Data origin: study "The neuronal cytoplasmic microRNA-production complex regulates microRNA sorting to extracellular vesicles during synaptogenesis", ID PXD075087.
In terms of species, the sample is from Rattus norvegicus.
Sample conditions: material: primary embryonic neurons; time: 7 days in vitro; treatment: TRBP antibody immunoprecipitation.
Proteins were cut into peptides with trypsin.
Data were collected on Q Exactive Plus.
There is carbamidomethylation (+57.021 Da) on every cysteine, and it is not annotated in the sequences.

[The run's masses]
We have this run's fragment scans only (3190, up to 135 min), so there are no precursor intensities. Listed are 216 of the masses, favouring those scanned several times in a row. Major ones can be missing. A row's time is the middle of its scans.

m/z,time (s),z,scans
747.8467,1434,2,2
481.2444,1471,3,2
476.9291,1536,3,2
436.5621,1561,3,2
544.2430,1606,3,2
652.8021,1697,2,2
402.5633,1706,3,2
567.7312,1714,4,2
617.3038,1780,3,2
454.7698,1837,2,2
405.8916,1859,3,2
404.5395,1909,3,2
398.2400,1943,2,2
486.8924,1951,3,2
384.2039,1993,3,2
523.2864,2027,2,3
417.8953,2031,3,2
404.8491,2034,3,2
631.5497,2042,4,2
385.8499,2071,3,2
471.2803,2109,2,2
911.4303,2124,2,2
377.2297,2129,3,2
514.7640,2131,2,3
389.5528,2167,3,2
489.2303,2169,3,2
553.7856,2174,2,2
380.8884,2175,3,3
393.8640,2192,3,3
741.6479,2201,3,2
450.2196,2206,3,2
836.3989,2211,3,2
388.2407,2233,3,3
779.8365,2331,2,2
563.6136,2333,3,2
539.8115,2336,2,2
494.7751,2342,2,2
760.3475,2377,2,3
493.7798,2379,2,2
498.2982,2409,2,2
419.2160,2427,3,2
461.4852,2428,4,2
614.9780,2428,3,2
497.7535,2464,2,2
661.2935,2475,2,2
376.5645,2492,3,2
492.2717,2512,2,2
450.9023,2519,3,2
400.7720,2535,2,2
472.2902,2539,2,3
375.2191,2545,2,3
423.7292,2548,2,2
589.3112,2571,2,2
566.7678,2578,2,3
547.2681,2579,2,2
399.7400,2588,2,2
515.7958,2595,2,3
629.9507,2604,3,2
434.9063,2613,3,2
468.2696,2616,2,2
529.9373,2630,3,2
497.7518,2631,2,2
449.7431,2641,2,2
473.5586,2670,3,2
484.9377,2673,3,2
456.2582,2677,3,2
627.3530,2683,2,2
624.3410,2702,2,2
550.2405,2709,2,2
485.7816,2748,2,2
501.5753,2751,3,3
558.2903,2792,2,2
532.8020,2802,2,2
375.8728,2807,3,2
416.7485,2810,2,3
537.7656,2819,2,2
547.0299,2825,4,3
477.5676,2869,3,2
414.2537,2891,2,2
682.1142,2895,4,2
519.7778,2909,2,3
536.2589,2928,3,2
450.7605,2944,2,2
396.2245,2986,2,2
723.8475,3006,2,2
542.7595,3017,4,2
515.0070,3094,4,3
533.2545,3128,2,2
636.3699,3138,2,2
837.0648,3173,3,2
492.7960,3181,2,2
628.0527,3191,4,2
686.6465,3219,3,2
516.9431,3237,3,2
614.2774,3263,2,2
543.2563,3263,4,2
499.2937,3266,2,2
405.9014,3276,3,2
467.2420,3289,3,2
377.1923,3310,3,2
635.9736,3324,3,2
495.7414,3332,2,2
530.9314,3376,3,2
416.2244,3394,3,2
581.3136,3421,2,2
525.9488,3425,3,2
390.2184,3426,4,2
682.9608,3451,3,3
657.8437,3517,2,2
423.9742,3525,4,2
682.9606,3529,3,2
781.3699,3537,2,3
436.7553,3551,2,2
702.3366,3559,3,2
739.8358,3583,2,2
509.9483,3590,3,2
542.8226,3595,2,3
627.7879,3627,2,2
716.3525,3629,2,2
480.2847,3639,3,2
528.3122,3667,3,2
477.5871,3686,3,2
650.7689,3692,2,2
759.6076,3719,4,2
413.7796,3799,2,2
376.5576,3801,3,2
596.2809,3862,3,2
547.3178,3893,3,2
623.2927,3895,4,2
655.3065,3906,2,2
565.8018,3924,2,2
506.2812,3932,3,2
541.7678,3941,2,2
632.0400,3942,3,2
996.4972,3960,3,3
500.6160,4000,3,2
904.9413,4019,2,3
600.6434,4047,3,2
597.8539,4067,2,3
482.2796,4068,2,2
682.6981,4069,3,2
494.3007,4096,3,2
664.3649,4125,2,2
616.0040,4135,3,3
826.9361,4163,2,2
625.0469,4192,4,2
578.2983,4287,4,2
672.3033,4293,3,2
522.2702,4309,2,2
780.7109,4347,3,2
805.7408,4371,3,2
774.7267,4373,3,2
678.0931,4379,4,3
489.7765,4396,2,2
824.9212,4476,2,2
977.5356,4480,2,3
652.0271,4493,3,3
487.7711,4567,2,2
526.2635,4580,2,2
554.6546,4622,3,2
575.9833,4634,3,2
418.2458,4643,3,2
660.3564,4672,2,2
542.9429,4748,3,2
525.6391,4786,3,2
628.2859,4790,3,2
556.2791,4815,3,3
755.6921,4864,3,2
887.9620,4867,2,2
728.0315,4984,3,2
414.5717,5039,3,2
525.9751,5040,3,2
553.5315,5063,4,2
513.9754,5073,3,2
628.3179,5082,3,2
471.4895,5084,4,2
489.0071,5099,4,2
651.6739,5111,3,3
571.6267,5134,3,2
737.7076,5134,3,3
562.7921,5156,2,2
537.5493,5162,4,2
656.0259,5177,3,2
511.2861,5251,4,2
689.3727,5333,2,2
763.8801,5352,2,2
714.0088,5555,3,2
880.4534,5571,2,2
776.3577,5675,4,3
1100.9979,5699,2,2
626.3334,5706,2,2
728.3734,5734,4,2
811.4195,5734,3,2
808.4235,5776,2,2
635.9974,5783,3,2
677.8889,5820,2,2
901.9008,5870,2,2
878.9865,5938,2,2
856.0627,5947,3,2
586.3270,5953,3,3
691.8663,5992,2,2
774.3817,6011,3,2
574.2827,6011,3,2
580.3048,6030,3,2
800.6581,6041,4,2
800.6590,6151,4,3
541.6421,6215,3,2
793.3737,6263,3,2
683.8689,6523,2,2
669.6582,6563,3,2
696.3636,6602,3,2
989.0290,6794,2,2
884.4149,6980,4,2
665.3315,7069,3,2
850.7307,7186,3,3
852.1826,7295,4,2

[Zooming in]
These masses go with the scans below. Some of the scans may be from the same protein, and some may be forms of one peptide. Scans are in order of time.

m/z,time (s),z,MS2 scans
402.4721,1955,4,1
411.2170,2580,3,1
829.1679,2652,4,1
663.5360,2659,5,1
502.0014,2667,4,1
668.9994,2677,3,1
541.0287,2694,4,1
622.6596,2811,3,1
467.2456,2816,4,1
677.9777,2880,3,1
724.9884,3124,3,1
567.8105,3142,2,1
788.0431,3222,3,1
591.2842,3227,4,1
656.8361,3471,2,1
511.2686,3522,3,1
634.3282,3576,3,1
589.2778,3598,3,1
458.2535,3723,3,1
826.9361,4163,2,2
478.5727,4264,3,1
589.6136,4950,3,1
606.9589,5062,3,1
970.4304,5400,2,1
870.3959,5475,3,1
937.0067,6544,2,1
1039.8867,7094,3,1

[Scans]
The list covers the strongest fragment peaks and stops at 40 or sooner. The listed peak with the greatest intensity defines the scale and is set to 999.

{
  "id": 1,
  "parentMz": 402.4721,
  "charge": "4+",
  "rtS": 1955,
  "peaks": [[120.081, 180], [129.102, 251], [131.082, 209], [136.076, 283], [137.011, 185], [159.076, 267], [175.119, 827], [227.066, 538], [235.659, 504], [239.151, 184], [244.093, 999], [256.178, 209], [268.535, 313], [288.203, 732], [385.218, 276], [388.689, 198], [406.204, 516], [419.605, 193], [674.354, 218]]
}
What it could be: {"VRELQAVHQEELR": 0.99}
Protein: Myosin phosphatase Rho interacting protein (Mprip, A0A0G2JUR5)
Identified fragments: b2-NH3²⁺ (120.081); y1 (175.119); b2-NH3 (239.151); b2 (256.178); y2 (288.203); b3 (385.218); y6²⁺ (406.204); y5 (674.354)

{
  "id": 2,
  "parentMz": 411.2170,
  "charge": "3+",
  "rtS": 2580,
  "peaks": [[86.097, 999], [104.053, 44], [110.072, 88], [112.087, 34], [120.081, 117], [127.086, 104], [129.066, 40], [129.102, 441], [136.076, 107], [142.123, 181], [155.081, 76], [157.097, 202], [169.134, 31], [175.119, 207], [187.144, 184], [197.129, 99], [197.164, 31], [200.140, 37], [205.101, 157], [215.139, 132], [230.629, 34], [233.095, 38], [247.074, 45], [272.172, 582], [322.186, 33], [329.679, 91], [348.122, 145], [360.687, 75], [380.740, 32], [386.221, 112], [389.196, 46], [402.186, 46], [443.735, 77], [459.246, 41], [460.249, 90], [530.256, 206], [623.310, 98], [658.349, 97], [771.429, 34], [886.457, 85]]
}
What it could be: {"ITMDLKEEPR": 0.99}
Protein: SET binding factor 2 (Sbf2, A0A8I6A009)
Identified fragments: imm. L/I (86.097); imm. M (104.053); imm. R-NH3 (112.087); y1 (175.119); a2 (187.144); b2-H2O (197.129); TM-CO internal (205.101); b2 (215.139); TM internal (233.095); MD internal (247.074); y2 (272.172); y5²⁺ (329.679); TMD internal (348.122); y6²⁺ (386.221); y7²⁺ (443.735); y4 (530.256); y5 (658.349); y6 (771.429); y7 (886.457)

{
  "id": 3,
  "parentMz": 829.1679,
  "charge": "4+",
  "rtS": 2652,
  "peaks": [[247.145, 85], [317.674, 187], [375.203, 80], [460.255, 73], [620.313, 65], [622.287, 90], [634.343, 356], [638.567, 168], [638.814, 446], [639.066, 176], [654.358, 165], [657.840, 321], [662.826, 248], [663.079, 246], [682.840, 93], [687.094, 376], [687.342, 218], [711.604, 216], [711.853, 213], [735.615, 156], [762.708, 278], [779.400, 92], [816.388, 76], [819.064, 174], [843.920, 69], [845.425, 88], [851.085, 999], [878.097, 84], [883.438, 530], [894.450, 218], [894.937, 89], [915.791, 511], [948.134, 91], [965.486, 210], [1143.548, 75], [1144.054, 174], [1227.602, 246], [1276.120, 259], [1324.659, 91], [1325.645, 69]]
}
What it could be: {"VFQPPPPPPAPSGDAATEKDRGPGGQQPPQHR": 0.90}
Protein: Neurabin-2 (Ppp1r9b, O35274)
Identified fragments: b2 (247.145); y5²⁺ (317.674); b3 (375.203); PPPPA internal (460.255); y17³⁺ (620.313); y5 (634.343); y12²⁺ (657.840); y29⁴⁺ (735.615); y22³⁺ (762.708); y14²⁺ (779.400); y15²⁺ (843.920); y25³⁺ (851.085); y26³⁺ (883.438); y16²⁺ (894.450); y27³⁺ (915.791); y28³⁺ (948.134); y18²⁺ (965.486); y22²⁺ (1143.548); y22²⁺+i (1144.054); y24²⁺ (1227.602); y25²⁺ (1276.120); y26²⁺ (1324.659)

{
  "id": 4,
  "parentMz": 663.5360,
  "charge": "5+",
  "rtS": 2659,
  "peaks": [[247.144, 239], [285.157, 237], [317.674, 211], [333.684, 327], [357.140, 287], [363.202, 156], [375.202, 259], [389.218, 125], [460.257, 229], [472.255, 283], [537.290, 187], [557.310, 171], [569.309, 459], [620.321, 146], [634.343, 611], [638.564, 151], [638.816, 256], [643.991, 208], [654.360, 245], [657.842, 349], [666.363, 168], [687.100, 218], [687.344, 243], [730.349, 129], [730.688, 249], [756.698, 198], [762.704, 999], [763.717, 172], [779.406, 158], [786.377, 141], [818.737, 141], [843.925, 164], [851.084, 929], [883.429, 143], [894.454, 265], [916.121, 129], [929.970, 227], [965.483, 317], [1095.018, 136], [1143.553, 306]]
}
The same neutral mass as scan 3, in a different charge state and at about the same time. Recurring here: scan 3's y15²⁺, y16²⁺, y17³⁺, y18²⁺, y22²⁺, y22³⁺, y25³⁺ and y26³⁺.
What it could be: {"VFQPPPPPPAPSGDAATEKDRGPGGQQPPQHR": 0.99}
Protein: Neurabin-2 (Ppp1r9b, O35274)
Identified fragments: b2 (247.144); y5²⁺ (317.674); PSGD internal (357.140); PPPA internal (363.202); b3 (375.202); PPPP internal (389.218); PPPPA internal (460.257); b4 (472.255); y4 (537.290); PPPPPA internal (557.310); b5 (569.309); y17³⁺ (620.321); y5 (634.343); y18³⁺ (643.991); y12²⁺ (657.842); b6 (666.363); y21³⁺ (730.349); y21³⁺+i (730.688); y22³⁺ (762.704); y14²⁺ (779.406); y23³⁺ (786.377); y24³⁺ (818.737); y15²⁺ (843.925); y25³⁺ (851.084); y26³⁺ (883.429); y16²⁺ (894.454); y17²⁺ (929.970); y18²⁺ (965.483); y21²⁺ (1095.018); y22²⁺ (1143.553)

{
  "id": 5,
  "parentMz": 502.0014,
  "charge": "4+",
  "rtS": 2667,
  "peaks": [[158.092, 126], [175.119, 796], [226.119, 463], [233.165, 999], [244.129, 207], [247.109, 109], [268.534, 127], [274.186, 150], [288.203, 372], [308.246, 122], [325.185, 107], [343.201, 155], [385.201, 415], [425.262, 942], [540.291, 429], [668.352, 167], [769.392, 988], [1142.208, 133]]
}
What it could be: {"FIDKVCTESGVTQDHIR": 0.90}
Protein: SET binding factor 2 (Sbf2, A0A8I6A009)
Identified fragments: y1-NH3 (158.092); y1 (175.119); a2 (233.165); b4-NH3²⁺ (244.129); y2 (288.203); DKV internal (343.201); y6²⁺ (385.201); y3 (425.262); y4 (540.291); y5 (668.352); y6 (769.392)

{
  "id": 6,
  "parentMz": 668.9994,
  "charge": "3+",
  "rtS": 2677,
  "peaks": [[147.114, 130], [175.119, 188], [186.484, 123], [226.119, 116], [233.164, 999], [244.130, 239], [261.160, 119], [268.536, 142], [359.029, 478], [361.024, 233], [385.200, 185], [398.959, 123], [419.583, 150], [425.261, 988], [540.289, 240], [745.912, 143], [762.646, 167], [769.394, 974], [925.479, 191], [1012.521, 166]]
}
The same neutral mass as scan 5, at another charge and at about the same time. Shared peaks include scan 5's y1, y3, y4, y6 and y6²⁺.
What it could be: {"FIDKVCTESGVTQDHIR": 0.90}
Protein: SET binding factor 2 (Sbf2, A0A8I6A009)
Identified fragments: y1 (175.119); a2 (233.164); b4-NH3²⁺ (244.130); b2 (261.160); y6²⁺ (385.200); y3 (425.261); y4 (540.289); y6 (769.394); y8 (925.479); y9 (1012.521)

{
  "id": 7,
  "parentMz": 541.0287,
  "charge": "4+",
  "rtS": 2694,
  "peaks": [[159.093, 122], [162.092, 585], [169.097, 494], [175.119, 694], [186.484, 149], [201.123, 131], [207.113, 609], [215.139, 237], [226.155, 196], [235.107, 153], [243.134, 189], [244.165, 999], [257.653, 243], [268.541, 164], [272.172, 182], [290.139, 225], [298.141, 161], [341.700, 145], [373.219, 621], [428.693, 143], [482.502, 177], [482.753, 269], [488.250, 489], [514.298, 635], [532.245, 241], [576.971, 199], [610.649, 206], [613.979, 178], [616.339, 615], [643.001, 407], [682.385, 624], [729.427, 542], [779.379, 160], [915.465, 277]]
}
What it could be: {"FSPTQDRPESSTVLKDTPR": 0.99}
Protein: Serine/arginine repetitive matrix 2 (Srrm2, A0A8I6A2Y2)
Identified fragments: y1 (175.119); TV internal (201.123); a2 (207.113); b2 (235.107); y2 (272.172); y3 (373.219); y17⁴⁺ (482.502); y17⁴⁺+i (482.753); y4 (488.250); y15³⁺ (576.971); y16³⁺ (610.649); y5 (616.339); y17³⁺ (643.001); y6 (729.427); y16²⁺ (915.465)

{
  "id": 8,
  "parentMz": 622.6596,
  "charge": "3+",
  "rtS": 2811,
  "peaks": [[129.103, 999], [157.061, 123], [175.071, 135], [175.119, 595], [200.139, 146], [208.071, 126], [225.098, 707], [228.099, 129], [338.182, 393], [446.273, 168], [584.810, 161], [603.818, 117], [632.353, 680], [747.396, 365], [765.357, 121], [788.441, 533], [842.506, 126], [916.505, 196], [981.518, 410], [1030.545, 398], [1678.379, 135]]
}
What it could be: {"SSAKEPVHNQGVWASLR": 0.90}
Protein: SET binding factor 2 (Sbf2, A0A8I6A009)
Identified fragments: b2-H2O (157.061); b2 (175.071); y1 (175.119); AK internal (200.139); b3-H2O (228.099); y4 (446.273); y5 (632.353); y7 (788.441); y8 (916.505); y9 (1030.545)

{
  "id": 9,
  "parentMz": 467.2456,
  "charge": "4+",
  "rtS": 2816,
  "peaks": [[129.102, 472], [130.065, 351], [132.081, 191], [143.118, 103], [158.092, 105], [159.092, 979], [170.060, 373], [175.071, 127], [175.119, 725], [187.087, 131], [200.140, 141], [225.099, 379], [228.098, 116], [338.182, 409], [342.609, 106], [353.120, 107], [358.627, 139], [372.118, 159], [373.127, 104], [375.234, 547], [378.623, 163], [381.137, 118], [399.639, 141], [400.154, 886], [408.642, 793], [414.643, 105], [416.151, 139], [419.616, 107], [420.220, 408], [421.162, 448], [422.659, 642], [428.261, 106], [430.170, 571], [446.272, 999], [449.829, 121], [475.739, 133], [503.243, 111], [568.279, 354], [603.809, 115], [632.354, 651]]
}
The same neutral mass as scan 8, in a different charge state and at about the same time. Recurring here: that scan's b2, y1, y4 and y5.
What it could be: {"SSAKEPVHNQGVWASLR": 0.99}
Protein: SET binding factor 2 (Sbf2, A0A8I6A009)
Identified fragments: y1-NH3 (158.092); imm. W (159.092); b2 (175.071); y1 (175.119); b3-H2O (228.098); y3 (375.234); y4-H2O (428.261); y4 (446.272); b9²⁺ (475.739); b5 (503.243); b11²⁺ (568.279); y5 (632.354)

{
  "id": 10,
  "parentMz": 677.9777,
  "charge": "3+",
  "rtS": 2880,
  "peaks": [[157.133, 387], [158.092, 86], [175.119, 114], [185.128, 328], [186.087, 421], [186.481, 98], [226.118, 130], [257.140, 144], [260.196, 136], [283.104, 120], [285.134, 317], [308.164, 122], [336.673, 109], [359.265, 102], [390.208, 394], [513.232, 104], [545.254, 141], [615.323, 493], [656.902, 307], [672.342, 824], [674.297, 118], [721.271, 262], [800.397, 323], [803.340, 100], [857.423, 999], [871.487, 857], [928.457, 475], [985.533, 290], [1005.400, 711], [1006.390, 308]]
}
What it could be: {"HFPYEESDVAGGAGPQSQR": 0.99}
Protein: SET binding factor 2 (Sbf2, A0A8I6A009)
Identified fragments: y1-NH3 (158.092); y1 (175.119); AGG internal (186.087); PQ internal (226.118); a2 (257.140); b2 (285.134); y5²⁺ (308.164); y6²⁺ (336.673); y3 (390.208); b4 (545.254); y5 (615.323); y6 (672.342); b5 (674.297); PYEESD internal (721.271); y8 (800.397); b6 (803.340); y9 (857.423); y10 (928.457); b8 (1005.400)

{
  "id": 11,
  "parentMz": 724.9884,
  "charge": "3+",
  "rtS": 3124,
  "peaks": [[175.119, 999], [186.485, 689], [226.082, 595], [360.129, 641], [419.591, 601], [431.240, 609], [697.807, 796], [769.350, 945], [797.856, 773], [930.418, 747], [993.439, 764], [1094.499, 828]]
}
What it could be: {"ENSTFSINDATSHTSTMSSR": 0.90}
Protein: Signal-induced proliferation-associated 1-like protein 1 (Sipa1l1, O35412)
Identified fragments: y1 (175.119); b2-H2O (226.082); y13²⁺ (697.807); y7 (769.350); y15²⁺ (797.856); y9 (993.439); y10 (1094.499)

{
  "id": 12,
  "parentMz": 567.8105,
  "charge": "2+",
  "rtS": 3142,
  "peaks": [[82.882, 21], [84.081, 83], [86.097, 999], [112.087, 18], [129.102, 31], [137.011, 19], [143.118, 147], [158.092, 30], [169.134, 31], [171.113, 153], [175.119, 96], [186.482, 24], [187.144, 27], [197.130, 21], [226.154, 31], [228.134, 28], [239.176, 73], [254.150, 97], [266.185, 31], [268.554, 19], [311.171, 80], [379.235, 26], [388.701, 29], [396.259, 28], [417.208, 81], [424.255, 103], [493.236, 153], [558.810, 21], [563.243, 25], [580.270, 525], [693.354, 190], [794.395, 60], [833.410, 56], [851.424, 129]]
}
What it could be: {"LGLGTISGSSSR": 0.99}
Protein: SET binding factor 2 (Sbf2, A0A8I6A009)
Identified fragments: imm. L/I (86.097); imm. R-NH3 (112.087); a2 (143.118); y1-NH3 (158.092); b2 (171.113); y1 (175.119); GLG internal (228.134); b3-H2O (266.185); y8-H2O²⁺ (388.701); y9-H2O²⁺ (417.208); b5-H2O (424.255); y5 (493.236); precursor-H2O²⁺ (558.810); y6-NH3 (563.243); y6 (580.270); y7 (693.354); y8 (794.395); y9-H2O (833.410); y9 (851.424)

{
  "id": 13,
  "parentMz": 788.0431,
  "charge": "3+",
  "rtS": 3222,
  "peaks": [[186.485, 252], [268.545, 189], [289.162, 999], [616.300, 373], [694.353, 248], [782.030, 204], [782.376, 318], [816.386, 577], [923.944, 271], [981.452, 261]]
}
What it could be: {"ETGLDSKEDENILSGDRVDGGR": 0.60}
Protein: Myosin phosphatase Rho interacting protein (Mprip, A0A0G2JUR5), if the peptide is right
Identified fragments: y3 (289.162); y13²⁺ (694.353); precursor-H2O³⁺ (782.030); precursor-NH3³⁺ (782.376); y15²⁺ (816.386); y17²⁺ (923.944); y18²⁺ (981.452)

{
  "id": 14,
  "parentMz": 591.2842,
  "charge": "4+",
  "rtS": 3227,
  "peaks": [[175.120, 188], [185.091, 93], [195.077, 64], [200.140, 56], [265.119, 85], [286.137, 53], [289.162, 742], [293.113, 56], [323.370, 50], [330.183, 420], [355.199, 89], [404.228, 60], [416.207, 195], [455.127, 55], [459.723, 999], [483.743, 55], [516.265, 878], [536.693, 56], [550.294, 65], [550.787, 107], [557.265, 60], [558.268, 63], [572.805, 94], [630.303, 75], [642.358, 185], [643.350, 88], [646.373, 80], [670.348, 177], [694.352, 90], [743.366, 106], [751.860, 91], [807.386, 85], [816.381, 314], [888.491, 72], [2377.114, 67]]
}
What it could be: {"ETGLDSKEDENILSGDRVDGGR": 0.90}
Protein: Myosin phosphatase Rho interacting protein (Mprip, A0A0G2JUR5)
Identified fragments: y1 (175.120); GLD internal (286.137); y3 (289.162); y6²⁺ (330.183); y8²⁺ (416.207); y9²⁺ (459.723); y10²⁺ (516.265); y11²⁺ (572.805); y13²⁺ (694.352); y14²⁺ (751.860); y15-H2O²⁺ (807.386); y15²⁺ (816.381)

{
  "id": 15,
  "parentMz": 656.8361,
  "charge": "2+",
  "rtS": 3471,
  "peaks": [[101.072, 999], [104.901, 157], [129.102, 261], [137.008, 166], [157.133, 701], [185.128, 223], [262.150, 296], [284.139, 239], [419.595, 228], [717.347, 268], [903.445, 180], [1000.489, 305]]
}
What it could be: {"ALQPWASPAESR": 0.90}
Protein: Myosin phosphatase Rho interacting protein (Mprip, A0A0G2JUR5)
Identified fragments: imm. Q (101.072); a2 (157.133); b2 (185.128); y2 (262.150); PW internal (284.139); y7 (717.347); y8 (903.445); y9 (1000.489)

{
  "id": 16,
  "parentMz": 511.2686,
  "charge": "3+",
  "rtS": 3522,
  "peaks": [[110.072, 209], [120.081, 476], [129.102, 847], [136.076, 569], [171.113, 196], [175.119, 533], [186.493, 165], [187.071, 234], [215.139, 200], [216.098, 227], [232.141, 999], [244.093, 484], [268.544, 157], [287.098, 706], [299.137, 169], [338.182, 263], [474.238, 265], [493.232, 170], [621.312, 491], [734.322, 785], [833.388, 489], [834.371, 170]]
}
What it could be: {"LGVTNTIVSHYDGR": 0.90}
Protein: Nucleolar protein 1 (Nop2, D4ACW1)
Identified fragments: imm. H (110.072); imm. Y (136.076); b2 (171.113); y1 (175.119); TI internal (215.139); TN internal (216.098); y2 (232.141); y6 (734.322); y7 (833.388)

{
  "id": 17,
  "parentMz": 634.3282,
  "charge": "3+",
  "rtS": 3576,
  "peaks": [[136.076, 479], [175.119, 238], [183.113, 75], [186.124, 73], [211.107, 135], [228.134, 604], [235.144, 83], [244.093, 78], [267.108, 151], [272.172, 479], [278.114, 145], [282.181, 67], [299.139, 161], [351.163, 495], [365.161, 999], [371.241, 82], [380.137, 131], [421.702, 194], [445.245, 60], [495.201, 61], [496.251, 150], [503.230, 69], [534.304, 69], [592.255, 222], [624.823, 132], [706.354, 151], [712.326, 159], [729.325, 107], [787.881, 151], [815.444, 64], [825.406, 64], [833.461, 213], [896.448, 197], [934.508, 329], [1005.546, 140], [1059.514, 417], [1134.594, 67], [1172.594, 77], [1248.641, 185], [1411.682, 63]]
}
What it could be: {"INVYYNEATGNKYVPR": 0.90}
Protein: Tubulin beta-2B chain (Tubb2b, Q3KRE8)
Identified fragments: imm. Y (136.076); y1 (175.119); y3²⁺ (186.124); b2-NH3 (211.107); b2 (228.134); NE internal (244.093); y2 (272.172); YN internal (278.114); y3 (371.241); y4 (534.304); y11²⁺ (624.823); y12²⁺ (706.354); y13²⁺ (787.881); y7 (833.461); y8 (934.508); y9 (1005.546); y10 (1134.594); y11 (1248.641); y12 (1411.682)

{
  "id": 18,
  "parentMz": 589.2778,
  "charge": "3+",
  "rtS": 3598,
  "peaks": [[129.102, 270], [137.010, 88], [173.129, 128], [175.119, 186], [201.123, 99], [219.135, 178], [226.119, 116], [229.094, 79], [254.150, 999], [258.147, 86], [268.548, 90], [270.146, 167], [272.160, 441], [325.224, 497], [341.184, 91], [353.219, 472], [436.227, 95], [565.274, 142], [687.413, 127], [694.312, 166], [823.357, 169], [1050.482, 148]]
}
What it could be: {"NNLDKMNIEEENFR": 0.99}
Protein: Zinc finger CCCH domain-containing protein 14 (Zc3h14, Q7TMD5)
Identified fragments: y1 (175.119); b2 (229.094); y3 (436.227); y4 (565.274); y5 (694.312); y6 (823.357); y8 (1050.482)

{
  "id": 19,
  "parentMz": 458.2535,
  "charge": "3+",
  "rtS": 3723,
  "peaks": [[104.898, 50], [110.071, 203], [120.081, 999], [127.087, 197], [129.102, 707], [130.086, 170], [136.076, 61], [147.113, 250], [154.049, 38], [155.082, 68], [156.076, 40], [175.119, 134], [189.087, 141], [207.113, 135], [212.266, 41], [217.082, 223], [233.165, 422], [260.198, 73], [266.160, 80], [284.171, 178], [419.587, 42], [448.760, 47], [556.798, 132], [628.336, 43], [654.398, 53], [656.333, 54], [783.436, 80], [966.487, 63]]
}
What it could be: {"LFSEIEKLEHK": 0.99}
Protein: SET binding factor 2 (Sbf2, A0A8I6A009)
Identified fragments: imm. H (110.071); imm. F (120.081); y1-H2O (129.102); y1-NH3 (130.086); y1 (147.113); SE-CO internal (189.087); y3²⁺ (207.113); SE internal (217.082); a2 (233.165); y2-H2O (266.160); y2 (284.171); y7²⁺ (448.760); y9²⁺ (556.798); y5 (654.398); y6 (783.436)

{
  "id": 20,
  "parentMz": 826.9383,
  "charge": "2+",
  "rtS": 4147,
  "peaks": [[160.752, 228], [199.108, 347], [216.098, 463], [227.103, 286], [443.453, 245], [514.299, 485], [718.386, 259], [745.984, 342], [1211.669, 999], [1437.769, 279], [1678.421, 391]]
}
What it could be: {"SQPEPSPVLSQLSQR": 0.90}
Protein: Ubiquitin-associated protein 2 (Ubap2, A0A0G2JYI7)
Identified fragments: PE-CO internal (199.108); b2 (216.098); PE internal (227.103); y9²⁺ (514.299); y6 (718.386); y11 (1211.669); y13 (1437.769)

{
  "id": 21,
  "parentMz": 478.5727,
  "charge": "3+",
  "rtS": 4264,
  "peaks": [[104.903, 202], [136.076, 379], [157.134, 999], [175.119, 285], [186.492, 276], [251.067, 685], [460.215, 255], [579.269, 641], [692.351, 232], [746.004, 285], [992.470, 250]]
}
What it could be: {"ALQEHYIWSMR": 0.90}
Protein: Myosin phosphatase Rho interacting protein (Mprip, A0A0G2JUR5)
Identified fragments: imm. Y (136.076); a2 (157.134); y1 (175.119); y4 (579.269); y5 (692.351); y7 (992.470)

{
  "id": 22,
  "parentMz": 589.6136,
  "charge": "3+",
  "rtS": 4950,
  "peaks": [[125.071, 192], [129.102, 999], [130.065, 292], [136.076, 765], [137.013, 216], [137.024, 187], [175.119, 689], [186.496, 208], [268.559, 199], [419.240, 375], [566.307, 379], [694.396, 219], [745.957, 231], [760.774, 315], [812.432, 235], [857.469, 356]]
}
What it could be: {"MNEGVSYEYKFPFR": 0.90}
Protein: Signal-induced proliferation-associated 1-like protein 1 (Sipa1l1, O35412)
Identified fragments: imm. Y (136.076); y1 (175.119); y3 (419.240); y4 (566.307); y5 (694.396); y6 (857.469)

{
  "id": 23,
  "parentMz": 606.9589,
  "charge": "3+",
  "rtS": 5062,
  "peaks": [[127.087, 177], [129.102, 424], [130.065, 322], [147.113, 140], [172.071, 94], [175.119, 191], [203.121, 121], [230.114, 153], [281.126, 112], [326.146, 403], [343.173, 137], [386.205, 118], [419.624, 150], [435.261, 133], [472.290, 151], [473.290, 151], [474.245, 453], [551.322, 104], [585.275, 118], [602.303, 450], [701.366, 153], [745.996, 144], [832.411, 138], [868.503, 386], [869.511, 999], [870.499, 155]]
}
What it could be: {"TSQEEVLAEMVQGQNR": 0.90}
Protein: Zinc finger CCCH domain-containing protein 14 (Zc3h14, Q7TMD5)
Identified fragments: y1 (175.119); y4 (474.245); y5-NH3 (585.275); y5 (602.303); y6 (701.366); y7 (832.411)

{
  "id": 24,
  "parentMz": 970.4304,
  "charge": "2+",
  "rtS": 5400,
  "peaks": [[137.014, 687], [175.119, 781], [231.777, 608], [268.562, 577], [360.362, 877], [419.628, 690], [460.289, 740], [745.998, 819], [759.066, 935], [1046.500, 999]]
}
What it could be: {"FGMLDTNDGPGMEDTALR": 0.60}
Protein: Myosin phosphatase Rho interacting protein (Mprip, A0A0G2JUR5), if the peptide is right
Identified fragments: y1 (175.119); y4 (460.289); y10 (1046.500)

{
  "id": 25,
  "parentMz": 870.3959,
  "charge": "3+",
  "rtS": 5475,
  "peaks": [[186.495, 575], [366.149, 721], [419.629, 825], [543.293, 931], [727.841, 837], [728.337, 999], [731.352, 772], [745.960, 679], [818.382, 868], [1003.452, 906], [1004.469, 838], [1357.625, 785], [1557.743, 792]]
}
What it could be: {"SMFLQMGTTTGPPGEAGGASGMAEAPR": 0.90}
Protein: Neurabin-2 (Ppp1r9b, O35274)
Identified fragments: b3 (366.149); y5 (543.293); y16²⁺ (727.841); y16²⁺+i (728.337); y7 (731.352); y8 (818.382); y11 (1003.452); y15 (1357.625)

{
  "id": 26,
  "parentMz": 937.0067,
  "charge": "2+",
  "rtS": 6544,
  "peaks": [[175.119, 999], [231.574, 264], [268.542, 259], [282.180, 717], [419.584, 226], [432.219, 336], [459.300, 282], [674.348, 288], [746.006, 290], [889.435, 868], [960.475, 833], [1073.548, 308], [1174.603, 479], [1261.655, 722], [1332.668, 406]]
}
What it could be: {"VSLLQASTLASQLEQER": 0.99}
Protein: Myosin phosphatase Rho interacting protein (Mprip, A0A0G2JUR5)
Identified fragments: y1 (175.119); b3-H2O (282.180); y3 (432.219); y5 (674.348); y7 (889.435); y8 (960.475); y9 (1073.548); y10 (1174.603); y11 (1261.655); y12 (1332.668)

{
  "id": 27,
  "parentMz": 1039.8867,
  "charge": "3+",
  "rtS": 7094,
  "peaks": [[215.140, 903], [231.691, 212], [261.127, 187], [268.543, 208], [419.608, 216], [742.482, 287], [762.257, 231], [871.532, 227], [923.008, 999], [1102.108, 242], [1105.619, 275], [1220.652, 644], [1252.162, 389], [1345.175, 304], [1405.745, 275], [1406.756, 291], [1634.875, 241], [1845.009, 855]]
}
What it could be: {"TLLTGEGGGESTGLPLTQGKDAYELEVLLR": 0.90}
Protein: Myosin phosphatase Rho interacting protein (Mprip, A0A0G2JUR5)
Identified fragments: b2 (215.140); y6 (742.482); y7 (871.532); y16²⁺ (923.008); y20²⁺ (1102.108); y9 (1105.619); y10 (1220.652); y24²⁺ (1252.162); y26²⁺ (1345.175); y12 (1405.745); y12+i (1406.756); y14 (1634.875); y16 (1845.009)

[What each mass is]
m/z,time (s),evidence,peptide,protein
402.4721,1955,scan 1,VRELQAVHQEELR,Mprip
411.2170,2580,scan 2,ITMDLKEEPR,Sbf2
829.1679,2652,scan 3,VFQPPPPPPAPSGDAATEKDRGPGGQQPPQHR,Ppp1r9b
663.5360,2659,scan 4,VFQPPPPPPAPSGDAATEKDRGPGGQQPPQHR,Ppp1r9b
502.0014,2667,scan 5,FIDKVCTESGVTQDHIR,Sbf2
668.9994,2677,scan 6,FIDKVCTESGVTQDHIR,Sbf2
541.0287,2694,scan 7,FSPTQDRPESSTVLKDTPR,Srrm2
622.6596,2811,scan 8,SSAKEPVHNQGVWASLR,Sbf2
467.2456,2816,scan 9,SSAKEPVHNQGVWASLR,Sbf2
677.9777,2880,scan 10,HFPYEESDVAGGAGPQSQR,Sbf2
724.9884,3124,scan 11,ENSTFSINDATSHTSTMSSR,Sipa1l1
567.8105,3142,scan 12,LGLGTISGSSSR,Sbf2
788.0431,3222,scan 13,ETGLDSKEDENILSGDRVDGGR (uncertain),"Mprip, if the peptide is right"
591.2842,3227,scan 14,ETGLDSKEDENILSGDRVDGGR,Mprip
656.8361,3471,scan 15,ALQPWASPAESR,Mprip
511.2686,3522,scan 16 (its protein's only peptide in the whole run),LGVTNTIVSHYDGR,Nop2 (rests on one peptide)
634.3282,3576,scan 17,INVYYNEATGNKYVPR,Tubb2b
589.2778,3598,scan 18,NNLDKMNIEEENFR,Zc3h14
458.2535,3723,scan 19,LFSEIEKLEHK,Sbf2
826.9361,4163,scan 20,SQPEPSPVLSQLSQR,Ubap2
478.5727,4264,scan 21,ALQEHYIWSMR,Mprip
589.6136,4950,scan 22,MNEGVSYEYKFPFR,Sipa1l1
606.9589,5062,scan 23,TSQEEVLAEMVQGQNR,Zc3h14
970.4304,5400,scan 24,FGMLDTNDGPGMEDTALR (uncertain),"Mprip, if the peptide is right"
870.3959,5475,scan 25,SMFLQMGTTTGPPGEAGGASGMAEAPR,Ppp1r9b
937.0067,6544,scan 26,VSLLQASTLASQLEQER,Mprip
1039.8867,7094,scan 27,TLLTGEGGGESTGLPLTQGKDAYELEVLLR,Mprip

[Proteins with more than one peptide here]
- Scans 1, 14, 15, 21, 26 and 27: 6 peptides of Myosin phosphatase Rho interacting protein (Mprip, A0A0G2JUR5). These scans cover residues 244-265, 1434-1450, 1517-1528, 2008-2031 and 2268-2297 of its 2428 residues. Scans 13 and 24 may belong here too.
- Scans 2, 5, 6, 8, 9, 10, 12 and 19: 6 peptides of SET binding factor 2 (Sbf2, A0A8I6A009). These scans cover residues 820-836, 1119-1130, 1310-1326, 1658-1676, 1697-1707 and 1722-1731 of its 1904 residues.
- Scans 3, 4 and 25: 2 peptides of Neurabin-2 (Ppp1r9b, O35274). These scans cover residues 59-85 and 250-281 of its 817 residues.
- Scans 11 and 22: 2 peptides of Signal-induced proliferation-associated 1-like protein 1 (Sipa1l1, O35412). These scans cover residues 1089-1102 and 1428-1447 of its 1822 residues.
- Scans 18 and 23: 2 peptides of Zinc finger CCCH domain-containing protein 14 (Zc3h14, Q7TMD5). These scans cover residues 279-292 and 389-404 of its 736 residues.